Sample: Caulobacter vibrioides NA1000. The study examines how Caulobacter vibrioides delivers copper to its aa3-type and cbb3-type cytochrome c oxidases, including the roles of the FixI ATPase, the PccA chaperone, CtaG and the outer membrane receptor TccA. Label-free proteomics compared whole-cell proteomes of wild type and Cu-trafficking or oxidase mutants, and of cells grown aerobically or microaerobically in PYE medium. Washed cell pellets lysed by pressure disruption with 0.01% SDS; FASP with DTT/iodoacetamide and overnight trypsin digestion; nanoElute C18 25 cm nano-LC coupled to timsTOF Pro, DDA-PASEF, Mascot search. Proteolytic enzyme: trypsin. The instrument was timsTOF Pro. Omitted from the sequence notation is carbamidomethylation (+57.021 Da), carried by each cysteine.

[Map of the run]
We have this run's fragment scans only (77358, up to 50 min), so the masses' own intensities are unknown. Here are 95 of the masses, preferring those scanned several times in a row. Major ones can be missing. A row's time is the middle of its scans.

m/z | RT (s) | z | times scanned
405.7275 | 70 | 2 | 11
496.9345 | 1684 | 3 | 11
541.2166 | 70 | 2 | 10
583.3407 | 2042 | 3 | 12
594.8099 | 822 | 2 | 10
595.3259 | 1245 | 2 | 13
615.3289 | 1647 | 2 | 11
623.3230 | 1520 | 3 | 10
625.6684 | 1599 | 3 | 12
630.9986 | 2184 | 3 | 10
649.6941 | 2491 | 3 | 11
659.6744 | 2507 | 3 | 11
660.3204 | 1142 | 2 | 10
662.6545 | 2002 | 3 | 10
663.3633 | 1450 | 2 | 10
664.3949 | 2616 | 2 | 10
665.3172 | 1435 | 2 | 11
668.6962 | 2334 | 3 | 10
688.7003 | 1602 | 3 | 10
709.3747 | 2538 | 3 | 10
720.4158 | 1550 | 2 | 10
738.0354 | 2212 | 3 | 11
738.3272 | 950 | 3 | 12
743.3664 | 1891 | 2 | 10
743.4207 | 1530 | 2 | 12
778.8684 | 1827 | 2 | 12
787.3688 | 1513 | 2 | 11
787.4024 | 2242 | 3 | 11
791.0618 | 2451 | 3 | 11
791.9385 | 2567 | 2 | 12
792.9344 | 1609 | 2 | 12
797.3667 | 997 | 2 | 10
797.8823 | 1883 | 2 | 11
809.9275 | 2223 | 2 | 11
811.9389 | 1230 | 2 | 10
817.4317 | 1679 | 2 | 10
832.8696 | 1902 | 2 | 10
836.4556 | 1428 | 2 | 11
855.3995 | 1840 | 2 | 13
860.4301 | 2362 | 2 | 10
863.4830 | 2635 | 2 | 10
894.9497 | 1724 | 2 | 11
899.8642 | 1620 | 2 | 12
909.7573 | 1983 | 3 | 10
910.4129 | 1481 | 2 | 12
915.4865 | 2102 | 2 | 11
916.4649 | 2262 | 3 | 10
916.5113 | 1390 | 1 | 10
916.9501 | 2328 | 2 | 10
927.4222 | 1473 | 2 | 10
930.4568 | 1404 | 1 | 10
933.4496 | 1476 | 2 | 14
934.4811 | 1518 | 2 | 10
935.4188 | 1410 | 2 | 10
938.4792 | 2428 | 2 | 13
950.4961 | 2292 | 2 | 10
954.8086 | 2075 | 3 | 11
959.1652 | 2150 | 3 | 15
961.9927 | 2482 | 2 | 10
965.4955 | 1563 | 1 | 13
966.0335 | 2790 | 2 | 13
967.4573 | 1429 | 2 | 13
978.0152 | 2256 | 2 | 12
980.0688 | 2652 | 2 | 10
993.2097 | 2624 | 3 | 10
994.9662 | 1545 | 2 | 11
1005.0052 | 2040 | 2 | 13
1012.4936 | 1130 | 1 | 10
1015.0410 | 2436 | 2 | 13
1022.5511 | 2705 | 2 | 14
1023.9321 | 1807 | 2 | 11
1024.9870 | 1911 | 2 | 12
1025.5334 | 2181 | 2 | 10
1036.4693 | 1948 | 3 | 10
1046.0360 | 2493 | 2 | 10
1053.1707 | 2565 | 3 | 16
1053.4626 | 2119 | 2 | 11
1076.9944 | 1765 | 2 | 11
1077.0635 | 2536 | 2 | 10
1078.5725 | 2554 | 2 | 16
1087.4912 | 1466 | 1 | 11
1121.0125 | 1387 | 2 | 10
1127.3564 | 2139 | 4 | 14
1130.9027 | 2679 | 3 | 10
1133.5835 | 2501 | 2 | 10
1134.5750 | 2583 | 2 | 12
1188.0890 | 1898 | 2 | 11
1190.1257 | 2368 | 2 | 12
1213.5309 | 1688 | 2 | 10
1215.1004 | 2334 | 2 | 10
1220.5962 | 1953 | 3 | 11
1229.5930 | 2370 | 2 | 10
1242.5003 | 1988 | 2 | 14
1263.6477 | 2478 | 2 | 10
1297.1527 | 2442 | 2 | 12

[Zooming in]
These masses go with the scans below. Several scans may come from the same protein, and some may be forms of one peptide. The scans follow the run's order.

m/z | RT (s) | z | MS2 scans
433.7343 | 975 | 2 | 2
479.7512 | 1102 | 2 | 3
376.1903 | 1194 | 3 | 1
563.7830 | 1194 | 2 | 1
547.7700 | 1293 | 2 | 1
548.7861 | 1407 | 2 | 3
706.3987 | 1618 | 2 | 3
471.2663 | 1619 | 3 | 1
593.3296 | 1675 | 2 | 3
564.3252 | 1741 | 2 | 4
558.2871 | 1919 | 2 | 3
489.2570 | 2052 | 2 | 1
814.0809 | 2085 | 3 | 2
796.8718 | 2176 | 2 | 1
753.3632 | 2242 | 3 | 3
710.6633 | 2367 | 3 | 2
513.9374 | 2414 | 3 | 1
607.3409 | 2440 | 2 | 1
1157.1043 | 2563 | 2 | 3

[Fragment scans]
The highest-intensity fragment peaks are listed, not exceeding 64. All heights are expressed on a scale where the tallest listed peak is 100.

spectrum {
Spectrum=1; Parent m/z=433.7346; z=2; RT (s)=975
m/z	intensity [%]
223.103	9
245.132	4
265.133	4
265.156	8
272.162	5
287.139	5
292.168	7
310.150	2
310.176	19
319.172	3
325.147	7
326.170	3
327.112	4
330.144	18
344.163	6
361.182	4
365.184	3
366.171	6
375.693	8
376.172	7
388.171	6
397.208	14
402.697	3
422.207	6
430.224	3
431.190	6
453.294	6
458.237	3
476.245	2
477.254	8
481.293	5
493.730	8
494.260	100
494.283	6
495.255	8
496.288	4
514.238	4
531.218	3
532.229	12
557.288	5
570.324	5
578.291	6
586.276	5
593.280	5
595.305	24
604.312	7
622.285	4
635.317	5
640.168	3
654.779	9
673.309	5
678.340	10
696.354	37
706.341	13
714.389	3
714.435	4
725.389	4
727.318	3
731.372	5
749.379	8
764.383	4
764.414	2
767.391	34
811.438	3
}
Fragment ions:
310.176  y2 +YK
397.208  y3 +S
494.260  y4 +P
595.305  y5 +T
696.354  y6 +T
767.391  y7 +A
272.162  b3 +VAT
557.288  b6 +TPS
476.245  y4-18
678.340  y6-18
749.379  y7-18
Peptide: VATTPSYK (99%)
Source protein: GTPase Der (der, A0A0H3CA55)

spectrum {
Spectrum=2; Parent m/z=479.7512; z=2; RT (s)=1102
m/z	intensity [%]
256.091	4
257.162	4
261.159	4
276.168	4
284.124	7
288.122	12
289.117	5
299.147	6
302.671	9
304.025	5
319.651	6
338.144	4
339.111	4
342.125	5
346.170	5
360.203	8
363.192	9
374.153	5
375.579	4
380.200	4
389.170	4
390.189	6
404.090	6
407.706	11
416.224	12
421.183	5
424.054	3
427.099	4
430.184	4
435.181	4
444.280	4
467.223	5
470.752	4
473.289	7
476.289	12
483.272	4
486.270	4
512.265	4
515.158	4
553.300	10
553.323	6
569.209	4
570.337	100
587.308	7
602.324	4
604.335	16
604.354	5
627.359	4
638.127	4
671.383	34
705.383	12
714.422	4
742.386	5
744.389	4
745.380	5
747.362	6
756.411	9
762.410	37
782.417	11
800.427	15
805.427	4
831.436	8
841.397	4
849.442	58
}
Fragment ions:
360.203  y3 +GQR
473.289  y4 +L
570.337  y5 +P
671.383  y6 +T
800.427  y7 +E
288.122  b3 +SAE
389.170  b4 +T
553.300  y5-17
782.417  y7-18
470.752  prec-18^2
Peptide: SAETPLGQR (99%)
Source protein: Single-stranded-DNA-specific exonuclease RecJ (recJ, A0A0H3C6L4)

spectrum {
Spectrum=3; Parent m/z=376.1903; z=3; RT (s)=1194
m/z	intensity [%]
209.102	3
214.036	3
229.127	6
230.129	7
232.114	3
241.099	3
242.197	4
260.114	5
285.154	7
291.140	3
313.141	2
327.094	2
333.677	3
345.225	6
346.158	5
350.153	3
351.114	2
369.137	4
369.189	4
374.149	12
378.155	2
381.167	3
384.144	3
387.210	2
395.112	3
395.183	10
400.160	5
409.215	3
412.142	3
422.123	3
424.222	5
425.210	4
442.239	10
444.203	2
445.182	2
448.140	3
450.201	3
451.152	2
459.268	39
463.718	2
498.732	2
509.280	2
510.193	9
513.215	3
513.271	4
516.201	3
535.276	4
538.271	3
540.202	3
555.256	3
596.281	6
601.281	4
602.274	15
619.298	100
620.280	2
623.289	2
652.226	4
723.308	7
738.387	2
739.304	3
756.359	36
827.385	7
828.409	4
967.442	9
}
Fragment ions:
345.225  y3 +VAR
459.268  y4 +N
619.298  y5 +C
756.359  y6 +H
229.127  y2-17
442.239  y4-17
602.274  y5-17
498.732  y8-17^2
209.102  internal AH
285.154  internal NVA
369.137  internal AHC
374.149  internal CNV
395.183  internal WAH
412.142  internal HCN
Peptide: LWAHCNVAR (99%)
Source protein: 5-aminolevulinate synthase (CCNA_01417, A0A0H3C6H4)

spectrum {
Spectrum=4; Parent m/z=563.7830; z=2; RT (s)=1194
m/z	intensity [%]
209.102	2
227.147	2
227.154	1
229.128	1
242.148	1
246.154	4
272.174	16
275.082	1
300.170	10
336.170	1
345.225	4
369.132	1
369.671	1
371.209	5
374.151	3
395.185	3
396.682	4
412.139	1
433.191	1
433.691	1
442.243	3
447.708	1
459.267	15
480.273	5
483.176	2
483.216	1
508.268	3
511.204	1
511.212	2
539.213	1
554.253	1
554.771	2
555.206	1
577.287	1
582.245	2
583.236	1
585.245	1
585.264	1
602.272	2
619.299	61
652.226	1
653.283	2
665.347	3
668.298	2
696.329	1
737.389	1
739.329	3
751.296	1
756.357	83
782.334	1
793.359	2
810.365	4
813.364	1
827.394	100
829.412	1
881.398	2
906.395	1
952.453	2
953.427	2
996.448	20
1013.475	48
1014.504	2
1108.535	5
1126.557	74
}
The same neutral mass as scan 3, in a different charge state and at about the same time. The peaks in common include scan 3's y3, y4, y5 and y6.
Fragment ions:
246.154  y2 +AR
345.225  y3 +V
459.267  y4 +N
619.299  y5 +C
756.357  y6 +H
827.394  y7 +A
1013.475  y8 +W
300.170  b2 +LW
371.209  b3 +A
508.268  b4 +H
668.298  b5 +C
782.334  b6 +N
881.398  b7 +V
952.453  b8 +A
229.128  y2-17
442.243  y4-17
602.272  y5-17
739.329  y6-17
810.365  y7-17
996.448  y8-17
272.174  a2
480.273  a4
554.771  prec-18^2
1126.557  prec
209.102  internal AH
275.082  internal CN
369.132  internal AHC
374.151  internal CNV
395.185  internal WAH
412.139  internal HCN
483.176  internal AHCN
511.212  internal HCNV
Peptide: LWAHCNVAR (99%)
Source protein: 5-aminolevulinate synthase (CCNA_01417, A0A0H3C6H4)

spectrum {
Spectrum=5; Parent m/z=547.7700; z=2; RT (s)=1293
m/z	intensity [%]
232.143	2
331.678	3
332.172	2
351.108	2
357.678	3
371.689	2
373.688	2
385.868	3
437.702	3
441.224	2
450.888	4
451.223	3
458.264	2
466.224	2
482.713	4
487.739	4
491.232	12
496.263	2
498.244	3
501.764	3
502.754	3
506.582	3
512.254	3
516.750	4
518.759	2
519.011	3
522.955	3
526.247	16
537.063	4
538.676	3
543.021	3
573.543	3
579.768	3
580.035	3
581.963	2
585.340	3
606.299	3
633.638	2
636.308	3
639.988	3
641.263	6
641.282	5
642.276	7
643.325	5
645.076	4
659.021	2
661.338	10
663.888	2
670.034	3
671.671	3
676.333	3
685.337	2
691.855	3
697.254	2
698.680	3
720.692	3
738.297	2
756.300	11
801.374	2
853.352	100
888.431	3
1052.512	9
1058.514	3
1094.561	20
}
Fragment ions:
232.143  y2 +GR
526.247  y4 +YM
641.263  y5 +D
756.300  y6 +D
853.352  y7 +P
491.232  y8^2 +K
738.297  y6-18
482.713  y8-17^2
357.678  b6-18^2
Peptide: LKPDDYMGR (99%)
Source protein: Single-stranded-DNA-specific exonuclease RecJ (recJ, A0A0H3C6L4)

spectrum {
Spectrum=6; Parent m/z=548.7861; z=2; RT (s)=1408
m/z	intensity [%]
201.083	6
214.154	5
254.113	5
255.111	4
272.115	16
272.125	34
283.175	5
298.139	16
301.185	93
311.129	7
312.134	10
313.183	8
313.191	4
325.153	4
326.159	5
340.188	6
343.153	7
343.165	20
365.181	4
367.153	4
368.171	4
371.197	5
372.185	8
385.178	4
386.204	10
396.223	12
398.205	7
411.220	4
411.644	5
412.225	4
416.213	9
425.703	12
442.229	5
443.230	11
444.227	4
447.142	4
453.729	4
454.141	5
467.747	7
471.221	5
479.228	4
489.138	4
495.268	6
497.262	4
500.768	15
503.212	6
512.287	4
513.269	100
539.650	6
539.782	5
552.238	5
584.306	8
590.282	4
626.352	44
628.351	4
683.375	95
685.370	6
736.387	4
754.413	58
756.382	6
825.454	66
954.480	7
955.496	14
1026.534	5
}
Fragment ions:
301.185  y3 +PGK
416.213  y4 +D
513.269  y5 +P
626.352  y6 +L
683.375  y7 +G
754.413  y8 +A
825.454  y9 +A
954.480  y10 +E
272.125  b3 +AAE
343.165  b4 +A
471.221  b6 +AG
584.306  b7 +L
283.175  y3-18
398.205  y4-18
254.113  b3-18
325.153  b4-18
539.782  prec-18^2
Peptide: AAEAAGLPDPGK (99%)
Source protein: GTPase Der (der, A0A0H3CA55)

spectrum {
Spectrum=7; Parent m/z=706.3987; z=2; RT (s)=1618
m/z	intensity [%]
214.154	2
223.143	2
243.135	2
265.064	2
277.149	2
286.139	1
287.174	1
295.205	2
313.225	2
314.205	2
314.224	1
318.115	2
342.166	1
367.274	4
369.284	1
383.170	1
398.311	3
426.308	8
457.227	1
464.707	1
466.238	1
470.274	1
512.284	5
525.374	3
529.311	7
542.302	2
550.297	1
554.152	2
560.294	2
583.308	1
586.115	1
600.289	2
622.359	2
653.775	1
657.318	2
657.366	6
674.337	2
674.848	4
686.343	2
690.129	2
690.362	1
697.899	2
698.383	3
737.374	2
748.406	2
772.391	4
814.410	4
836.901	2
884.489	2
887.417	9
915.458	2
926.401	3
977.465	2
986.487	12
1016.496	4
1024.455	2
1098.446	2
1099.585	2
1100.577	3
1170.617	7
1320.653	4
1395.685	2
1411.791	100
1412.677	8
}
Fragment ions:
529.311  y5
657.366  y6 +Q
772.391  y7 +D
887.417  y8 +D
986.487  y9 +V
1099.585  y10 +I
550.297  y10^2
1170.617  y11 +A
313.225  b3 +KLA
426.308  b4 +I
525.374  b5 +V
512.284  y5-17
398.311  a4
697.899  prec-17^2
1411.791  prec
Peptide: KLAIVDDQPGVTR (99%)
Source protein: GTPase Der (der, A0A0H3CA55)

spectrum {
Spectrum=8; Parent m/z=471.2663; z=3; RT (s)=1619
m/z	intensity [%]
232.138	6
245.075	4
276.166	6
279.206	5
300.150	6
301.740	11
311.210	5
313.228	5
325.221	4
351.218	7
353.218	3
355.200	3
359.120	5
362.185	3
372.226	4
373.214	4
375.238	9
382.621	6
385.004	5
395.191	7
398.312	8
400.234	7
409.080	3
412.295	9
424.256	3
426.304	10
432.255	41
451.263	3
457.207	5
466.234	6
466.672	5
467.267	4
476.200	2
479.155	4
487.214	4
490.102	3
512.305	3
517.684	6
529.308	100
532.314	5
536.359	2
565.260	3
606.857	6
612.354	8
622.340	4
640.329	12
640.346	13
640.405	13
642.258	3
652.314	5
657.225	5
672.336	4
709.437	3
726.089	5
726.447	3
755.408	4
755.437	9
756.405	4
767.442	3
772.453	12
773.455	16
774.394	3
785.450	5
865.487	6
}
The same neutral mass as scan 7, in a different charge state and at about the same time. Shared peaks include that scan's b3, b4 and y5.
Fragment ions:
276.166  y2 +TR
375.238  y3 +V
432.255  y4 +G
529.308  y5 +P
313.228  b3 +KLA
426.304  b4 +I
640.405  b6 +VD
755.437  b7 +D
640.346  y6-17
865.487  b8-18
398.312  a4
355.200  internal PGVT
359.120  internal DDQ
Peptide: KLAIVDDQPGVTR (99%)
Source protein: GTPase Der (der, A0A0H3CA55)

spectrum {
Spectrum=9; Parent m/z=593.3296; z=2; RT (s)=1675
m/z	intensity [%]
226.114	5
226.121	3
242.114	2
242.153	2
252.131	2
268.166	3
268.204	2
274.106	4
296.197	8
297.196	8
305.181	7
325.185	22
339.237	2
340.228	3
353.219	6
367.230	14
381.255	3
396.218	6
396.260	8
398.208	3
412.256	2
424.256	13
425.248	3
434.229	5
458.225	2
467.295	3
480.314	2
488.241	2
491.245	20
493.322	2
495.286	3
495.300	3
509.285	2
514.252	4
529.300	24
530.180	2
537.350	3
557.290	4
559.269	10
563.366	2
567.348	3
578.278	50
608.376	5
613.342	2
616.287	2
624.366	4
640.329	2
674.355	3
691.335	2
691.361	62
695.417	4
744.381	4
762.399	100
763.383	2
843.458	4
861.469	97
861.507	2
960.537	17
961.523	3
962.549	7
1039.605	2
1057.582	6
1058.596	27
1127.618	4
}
Fragment ions:
305.181  y3 +TGK
434.229  y4 +E
491.245  y5 +G
578.278  y6 +S
691.361  y7 +L
762.399  y8 +A
861.469  y9 +V
960.537  y10 +V
1057.582  y11 +P
529.300  y11^2
226.121  b3 +GAP
325.185  b4 +V
424.256  b5 +V
495.286  b6 +A
608.376  b7 +L
695.417  b8 +S
744.381  y8-18
843.458  y9-18
396.260  a5
467.295  a6
268.166  internal APV
274.106  internal SGE
296.197  internal PVV
567.348  internal PVVALS
Peptide: GAPVVALSGETGK (99%)
Source protein: GTPase Der (der, A0A0H3CA55)

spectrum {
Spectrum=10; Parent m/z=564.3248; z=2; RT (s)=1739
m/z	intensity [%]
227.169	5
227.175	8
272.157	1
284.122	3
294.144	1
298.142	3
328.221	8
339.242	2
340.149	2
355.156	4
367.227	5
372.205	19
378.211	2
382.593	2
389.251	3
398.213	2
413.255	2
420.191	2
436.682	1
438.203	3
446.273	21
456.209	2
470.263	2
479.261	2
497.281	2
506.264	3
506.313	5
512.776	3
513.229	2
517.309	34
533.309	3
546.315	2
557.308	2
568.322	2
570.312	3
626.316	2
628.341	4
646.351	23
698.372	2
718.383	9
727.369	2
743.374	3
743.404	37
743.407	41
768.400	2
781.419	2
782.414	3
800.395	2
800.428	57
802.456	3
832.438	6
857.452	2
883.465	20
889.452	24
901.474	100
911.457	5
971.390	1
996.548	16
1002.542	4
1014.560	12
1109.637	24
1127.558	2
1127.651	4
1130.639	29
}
Fragment ions:
389.251  y3 +ITR
446.273  y4 +G
517.309  y5 +A
646.351  y6 +E
743.404  y7 +P
372.205  y7^2
800.428  y8 +G
901.474  y9 +T
1014.560  y10 +L
227.175  b2 +LL
328.221  b3 +T
628.341  y6-18
782.414  y8-18
883.465  y9-18
996.548  y10-18
284.122  internal GPE
298.142  internal PEA
Peptide: LLTGPEAGITR (99%)
Source protein: GTPase Der (der, A0A0H3CA55)

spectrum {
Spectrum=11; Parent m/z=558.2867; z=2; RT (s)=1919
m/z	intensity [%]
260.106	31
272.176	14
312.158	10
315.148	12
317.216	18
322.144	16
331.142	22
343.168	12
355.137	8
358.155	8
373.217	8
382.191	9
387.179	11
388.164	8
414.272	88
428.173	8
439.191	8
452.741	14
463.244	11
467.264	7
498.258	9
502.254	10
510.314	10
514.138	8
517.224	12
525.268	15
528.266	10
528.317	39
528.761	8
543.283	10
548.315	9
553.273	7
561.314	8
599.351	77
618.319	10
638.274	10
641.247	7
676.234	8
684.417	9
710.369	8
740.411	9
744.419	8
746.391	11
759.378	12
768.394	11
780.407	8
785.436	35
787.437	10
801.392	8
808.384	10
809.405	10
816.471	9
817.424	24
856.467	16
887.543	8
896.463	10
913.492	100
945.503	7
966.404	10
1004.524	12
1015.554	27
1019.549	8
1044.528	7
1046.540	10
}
Fragment ions:
317.216  y3 +GLK
414.272  y4 +P
528.317  y5 +N
599.351  y6 +A
785.436  y7 +W
856.467  y8 +A
913.492  y9 +G
1044.528  y10 +M
260.106  b3 +AMG
331.142  b4 +A
517.224  b5 +W
768.394  y7-17
896.463  y9-17
315.148  internal GAW
Peptide: AMGAWANPGLK (99%)
Source protein: Single-stranded-DNA-specific exonuclease RecJ (recJ, A0A0H3C6L4)

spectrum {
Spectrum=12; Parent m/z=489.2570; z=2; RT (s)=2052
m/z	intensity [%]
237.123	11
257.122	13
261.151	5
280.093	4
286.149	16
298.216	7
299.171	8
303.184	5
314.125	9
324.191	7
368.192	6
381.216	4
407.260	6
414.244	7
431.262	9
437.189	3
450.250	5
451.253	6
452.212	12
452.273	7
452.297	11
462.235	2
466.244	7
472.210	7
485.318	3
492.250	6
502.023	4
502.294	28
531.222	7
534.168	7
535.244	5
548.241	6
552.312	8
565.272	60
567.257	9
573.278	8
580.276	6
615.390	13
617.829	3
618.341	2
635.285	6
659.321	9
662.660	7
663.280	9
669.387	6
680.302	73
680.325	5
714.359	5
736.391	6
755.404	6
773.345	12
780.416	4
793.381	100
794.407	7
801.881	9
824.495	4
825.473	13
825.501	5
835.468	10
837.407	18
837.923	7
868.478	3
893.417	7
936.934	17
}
Fragment ions:
450.250  y3 +FQR
565.272  y4 +D
680.302  y5 +D
793.381  y6 +L
298.216  b3 +ALL
286.149  y2-17
548.241  y4-17
663.280  y5-17
Peptide: ALLDDFQR (99%)
Source protein: Single-stranded-DNA-specific exonuclease RecJ (recJ, A0A0H3C6L4)

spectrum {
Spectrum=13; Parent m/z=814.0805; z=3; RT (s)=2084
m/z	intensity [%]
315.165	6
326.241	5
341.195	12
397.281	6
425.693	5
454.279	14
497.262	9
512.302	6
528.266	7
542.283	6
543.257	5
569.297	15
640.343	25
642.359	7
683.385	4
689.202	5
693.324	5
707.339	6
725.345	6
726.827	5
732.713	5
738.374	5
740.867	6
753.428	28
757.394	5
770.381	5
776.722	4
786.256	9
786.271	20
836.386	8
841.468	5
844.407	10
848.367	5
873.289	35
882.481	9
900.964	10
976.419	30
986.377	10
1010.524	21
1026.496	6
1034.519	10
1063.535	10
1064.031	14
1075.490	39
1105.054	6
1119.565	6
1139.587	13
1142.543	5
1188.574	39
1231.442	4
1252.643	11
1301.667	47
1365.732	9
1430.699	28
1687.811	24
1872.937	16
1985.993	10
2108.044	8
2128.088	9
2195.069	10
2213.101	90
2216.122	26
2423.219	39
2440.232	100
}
Fragment ions:
341.195  y3 +HGK
454.279  y4 +L
569.297  y5 +D
640.343  y6 +A
753.428  y7 +L
882.481  y8 +E
1010.524  y9 +Q
1139.587  y10 +E
1252.643  y11 +L
1365.732  y12 +L
683.385  y12^2
1063.535  y19^2
2213.101  y20 +S
738.374  y20^3
315.165  b3 +NIS
976.419  b9
1075.490  b10 +V
1188.574  b11 +L
1301.667  b12 +L
1430.699  b13 +E
1687.811  b15 +QE
844.407  b15^2
900.964  b16^2 +L
497.262  y9-17^2
1026.496  y18-17^2
2108.044  y19-18
2195.069  y20-18
707.339  b13-17^2
2440.232  prec
1064.031  y19^2 isotope
Peptide: NISGTNHDHVLLEQELADLHGK (99%)
Source protein: 5-aminolevulinate synthase (CCNA_01417, A0A0H3C6H4)

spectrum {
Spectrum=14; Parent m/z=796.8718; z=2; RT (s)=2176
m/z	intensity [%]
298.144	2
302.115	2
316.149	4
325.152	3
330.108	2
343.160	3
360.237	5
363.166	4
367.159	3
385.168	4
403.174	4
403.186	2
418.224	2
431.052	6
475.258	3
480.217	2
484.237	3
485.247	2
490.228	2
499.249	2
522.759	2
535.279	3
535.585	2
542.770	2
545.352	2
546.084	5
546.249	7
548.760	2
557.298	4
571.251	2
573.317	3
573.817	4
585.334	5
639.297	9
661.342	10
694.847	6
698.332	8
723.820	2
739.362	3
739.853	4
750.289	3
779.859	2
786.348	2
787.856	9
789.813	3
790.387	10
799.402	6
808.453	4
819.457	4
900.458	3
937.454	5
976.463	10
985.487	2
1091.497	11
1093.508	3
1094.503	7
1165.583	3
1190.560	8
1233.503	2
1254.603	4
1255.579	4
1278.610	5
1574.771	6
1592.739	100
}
Fragment ions:
360.237  y3 +GRK
475.258  y4 +D
661.342  y5 +W
790.387  y6 +E
976.463  y7 +W
1091.497  y8 +D
546.249  y8^2
1190.560  y9 +V
639.297  y10^2 +S
739.362  y12^2 +SI
316.149  b3 +DSI
403.186  b4 +S
1233.503  b10
723.820  b12^2 +GR
480.217  y7-17^2
298.144  b3-18
385.168  b4-18
484.237  b5-18
787.856  prec-18^2
1592.739  prec
Peptide: DSISVDWEWDGRK (99%)
Source protein: GTPase Der (der, A0A0H3CA55)

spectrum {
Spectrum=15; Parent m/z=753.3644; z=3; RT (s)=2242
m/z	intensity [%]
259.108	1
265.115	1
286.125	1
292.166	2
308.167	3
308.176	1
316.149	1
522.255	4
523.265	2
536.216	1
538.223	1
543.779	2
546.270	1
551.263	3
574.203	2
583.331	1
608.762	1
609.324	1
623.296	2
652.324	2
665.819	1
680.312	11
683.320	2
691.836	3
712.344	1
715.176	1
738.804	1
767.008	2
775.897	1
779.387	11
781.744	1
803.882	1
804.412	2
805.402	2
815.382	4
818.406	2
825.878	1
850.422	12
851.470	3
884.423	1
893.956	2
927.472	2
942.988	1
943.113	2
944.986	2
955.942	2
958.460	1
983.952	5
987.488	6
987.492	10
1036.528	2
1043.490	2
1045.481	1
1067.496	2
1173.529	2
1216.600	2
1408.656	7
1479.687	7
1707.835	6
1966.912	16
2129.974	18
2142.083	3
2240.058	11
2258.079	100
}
Fragment ions:
623.296  y5
680.312  y6 +G
779.387  y7 +V
850.422  y8 +A
987.488  y9 +H
543.779  y10^2 +V
665.819  y12^2 +DE
803.882  y14^2 +YL
1707.835  y15 +T
1966.912  y18 +GAM
983.952  y18^2
2129.974  y19 +Y
292.166  b2 +KY
551.263  b5 +GAM
652.324  b6 +T
815.382  b7 +Y
1043.490  b9 +LD
522.255  b9^2
1408.656  b12 +EVH
1479.687  b13 +A
818.406  b15^2 +VG
2258.079  prec
Peptide: KYGAMTYLDEVHAVGMYGPR (99%)
Source protein: 5-aminolevulinate synthase (CCNA_01417, A0A0H3C6H4)

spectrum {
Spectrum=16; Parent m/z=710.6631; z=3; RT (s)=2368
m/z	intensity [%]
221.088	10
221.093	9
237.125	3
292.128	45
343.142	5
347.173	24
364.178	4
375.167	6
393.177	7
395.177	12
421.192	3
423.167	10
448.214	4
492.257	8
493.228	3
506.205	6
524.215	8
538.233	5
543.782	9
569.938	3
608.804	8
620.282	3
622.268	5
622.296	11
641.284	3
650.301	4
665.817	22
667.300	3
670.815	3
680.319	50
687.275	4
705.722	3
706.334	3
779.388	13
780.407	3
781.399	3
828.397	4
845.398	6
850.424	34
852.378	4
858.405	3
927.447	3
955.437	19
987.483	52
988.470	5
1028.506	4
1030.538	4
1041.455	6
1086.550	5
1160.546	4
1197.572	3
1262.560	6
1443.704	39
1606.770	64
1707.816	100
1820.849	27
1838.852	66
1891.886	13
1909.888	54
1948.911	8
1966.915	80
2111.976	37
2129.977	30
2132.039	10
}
Against scan 15, this peptide measures about 128.10 Da lighter. Shared peaks include that scan's y6, y7, y8, y9, y10^2, y12^2, y15 and y18. Moved by the same mass: scan 15's b5 to 423.167 (b4 here), b6 to 524.215 (b5 here), b7 to 687.275 (b6 here).
Fragment ions:
492.257  y4
680.319  y6 +GM
779.388  y7 +V
850.424  y8 +A
987.483  y9 +H
1086.550  y10 +V
543.782  y10^2
665.817  y12^2 +DE
1443.704  y13 +L
1606.770  y14 +Y
1707.816  y15 +T
1838.852  y16 +M
1909.888  y17 +A
955.437  y17^2
1966.915  y18 +G
221.093  b2 +YG
292.128  b3 +A
423.167  b4 +M
524.215  b5 +T
687.275  b6 +Y
1197.572  y11-18
845.398  y15-18^2
1820.849  y16-18
1891.886  y17-18
1948.911  y18-18
506.205  b5-18
1262.560  b11-18
667.300  b12-18^2
395.177  a4
2129.977  prec
493.228  internal TYLD
Peptide: YGAMTYLDEVHAVGMYGPR (99%)
Source protein: 5-aminolevulinate synthase (CCNA_01417, A0A0H3C6H4)

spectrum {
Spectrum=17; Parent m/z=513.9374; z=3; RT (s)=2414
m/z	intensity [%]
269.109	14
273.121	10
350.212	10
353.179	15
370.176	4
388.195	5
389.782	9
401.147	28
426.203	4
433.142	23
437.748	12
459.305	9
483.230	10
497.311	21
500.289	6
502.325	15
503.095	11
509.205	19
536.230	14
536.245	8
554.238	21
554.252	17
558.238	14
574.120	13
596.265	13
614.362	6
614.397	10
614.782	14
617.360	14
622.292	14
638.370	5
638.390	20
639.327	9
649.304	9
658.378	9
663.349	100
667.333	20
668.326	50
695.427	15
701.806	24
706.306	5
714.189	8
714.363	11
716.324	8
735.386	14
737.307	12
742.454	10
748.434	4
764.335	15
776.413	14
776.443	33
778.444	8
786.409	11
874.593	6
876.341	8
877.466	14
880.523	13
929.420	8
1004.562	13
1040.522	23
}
Fragment ions:
500.289  y4
663.349  y5 +Y
776.443  y6 +I
269.109  b2 +HM
554.238  b5 +GVE
667.333  b6 +L
877.466  b8 +PI
1040.522  b9 +Y
273.121  y2-17
370.176  y3-17
536.230  b5-18
649.304  b6-18
Peptide: HMGVELPIYIPDR (99%)
Source protein: Single-stranded-DNA-specific exonuclease RecJ (recJ, A0A0H3C6L4)

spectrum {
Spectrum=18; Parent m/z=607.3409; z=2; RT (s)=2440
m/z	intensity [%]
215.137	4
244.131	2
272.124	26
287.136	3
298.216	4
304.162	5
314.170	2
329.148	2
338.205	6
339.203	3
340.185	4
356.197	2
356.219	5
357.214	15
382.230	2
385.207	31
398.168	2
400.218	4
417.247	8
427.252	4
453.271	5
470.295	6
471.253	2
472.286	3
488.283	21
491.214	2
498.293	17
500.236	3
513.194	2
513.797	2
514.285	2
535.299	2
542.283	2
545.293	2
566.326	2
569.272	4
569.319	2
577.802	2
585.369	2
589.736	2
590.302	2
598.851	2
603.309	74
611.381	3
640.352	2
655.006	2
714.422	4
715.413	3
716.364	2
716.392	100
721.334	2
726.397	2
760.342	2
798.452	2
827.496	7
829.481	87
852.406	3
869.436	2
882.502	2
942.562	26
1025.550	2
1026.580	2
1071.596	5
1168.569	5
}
Fragment ions:
304.162  y2 +ER
417.247  y3 +L
488.283  y4 +A
603.309  y5 +D
716.392  y6 +I
829.481  y7 +L
942.562  y8 +I
1071.596  y9 +E
272.124  b3 +AAE
385.207  b4 +I
498.293  b5 +L
611.381  b6 +I
726.397  b7 +D
287.136  y2-17
400.218  y3-17
471.253  y4-17
244.131  a3
357.214  a4
470.295  a5
314.170  internal AEI
338.205  internal EIL-18
356.219  internal EIL
427.252  internal AEIL
Peptide: AAEILIDALER (99%)
Source protein: Single-stranded-DNA-specific exonuclease RecJ (recJ, A0A0H3C6L4)

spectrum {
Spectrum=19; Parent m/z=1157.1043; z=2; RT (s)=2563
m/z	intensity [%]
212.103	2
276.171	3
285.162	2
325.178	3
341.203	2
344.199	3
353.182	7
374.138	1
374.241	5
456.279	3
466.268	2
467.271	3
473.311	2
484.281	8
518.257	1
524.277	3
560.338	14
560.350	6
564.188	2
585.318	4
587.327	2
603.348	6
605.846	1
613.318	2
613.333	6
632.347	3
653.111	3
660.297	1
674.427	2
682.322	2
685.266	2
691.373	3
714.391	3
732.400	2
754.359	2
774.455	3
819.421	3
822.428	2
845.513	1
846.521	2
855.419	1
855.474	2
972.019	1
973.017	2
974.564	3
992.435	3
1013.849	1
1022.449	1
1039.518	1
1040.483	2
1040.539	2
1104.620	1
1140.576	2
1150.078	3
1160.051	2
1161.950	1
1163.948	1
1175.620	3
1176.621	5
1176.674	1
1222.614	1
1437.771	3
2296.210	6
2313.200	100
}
Fragment ions:
374.241  y3 +VQK
473.311  y4 +V
560.338  y5 +S
845.513  y8 +ATL
974.564  y9 +E
1175.620  y11 +SN
1437.771  y13 +YV
972.019  y18^2
484.281  b5
732.400  b7 +FT
819.421  b8 +S
1039.518  b10 +GY
456.279  y4-17
353.182  b4-18
466.268  b5-18
613.333  b6-18
714.391  b7-18
2313.200  prec
Peptide: EAGLLFTSGYVSNEATLSVVQK (99%)
Source protein: 5-aminolevulinate synthase (CCNA_01417, A0A0H3C6H4)

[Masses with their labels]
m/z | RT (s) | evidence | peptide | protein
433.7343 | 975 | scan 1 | VATTPSYK | der
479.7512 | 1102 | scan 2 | SAETPLGQR | recJ
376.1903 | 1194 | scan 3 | LWAHCNVAR | 5-aminolevulinate synthase (A0A0H3C6H4)
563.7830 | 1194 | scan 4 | LWAHCNVAR | 5-aminolevulinate synthase (A0A0H3C6H4)
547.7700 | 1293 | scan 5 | LKPDDYMGR | recJ
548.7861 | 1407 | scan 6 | AAEAAGLPDPGK | der
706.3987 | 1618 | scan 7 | KLAIVDDQPGVTR | der
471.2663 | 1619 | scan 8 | KLAIVDDQPGVTR | der
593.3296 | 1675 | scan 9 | GAPVVALSGETGK | der
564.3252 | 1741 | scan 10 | LLTGPEAGITR | der
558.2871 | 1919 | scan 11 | AMGAWANPGLK | recJ
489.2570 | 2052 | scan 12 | ALLDDFQR | recJ
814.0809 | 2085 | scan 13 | NISGTNHDHVLLEQELADLHGK | 5-aminolevulinate synthase (A0A0H3C6H4)
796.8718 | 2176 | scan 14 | DSISVDWEWDGRK | der
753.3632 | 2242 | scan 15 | KYGAMTYLDEVHAVGMYGPR | 5-aminolevulinate synthase (A0A0H3C6H4)
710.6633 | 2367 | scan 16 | YGAMTYLDEVHAVGMYGPR | 5-aminolevulinate synthase (A0A0H3C6H4)
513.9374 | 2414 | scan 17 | HMGVELPIYIPDR | recJ
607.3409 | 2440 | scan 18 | AAEILIDALER | recJ
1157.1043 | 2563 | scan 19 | EAGLLFTSGYVSNEATLSVVQK | 5-aminolevulinate synthase (A0A0H3C6H4)

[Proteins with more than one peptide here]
- Scans 1, 6, 7, 8, 9, 10 and 14: 6 peptides of GTPase Der (der, A0A0H3CA55). These scans cover residues 26-38, 204-227, 325-337, 489-500 and 546-553 of its 588 residues.
- Scans 2, 5, 11, 12, 17 and 18: 6 peptides of Single-stranded-DNA-specific exonuclease RecJ (recJ, A0A0H3C6L4). These scans cover residues 87-97, 124-136, 279-289, 500-507, 557-565 and 579-587 of its 606 residues.
- Scans 3, 4, 13, 15, 16 and 19: 5 peptides of 5-aminolevulinate synthase (CCNA_01417, A0A0H3C6H4). These scans cover residues 85-128, 206-225 and 394-402 of its 408 residues.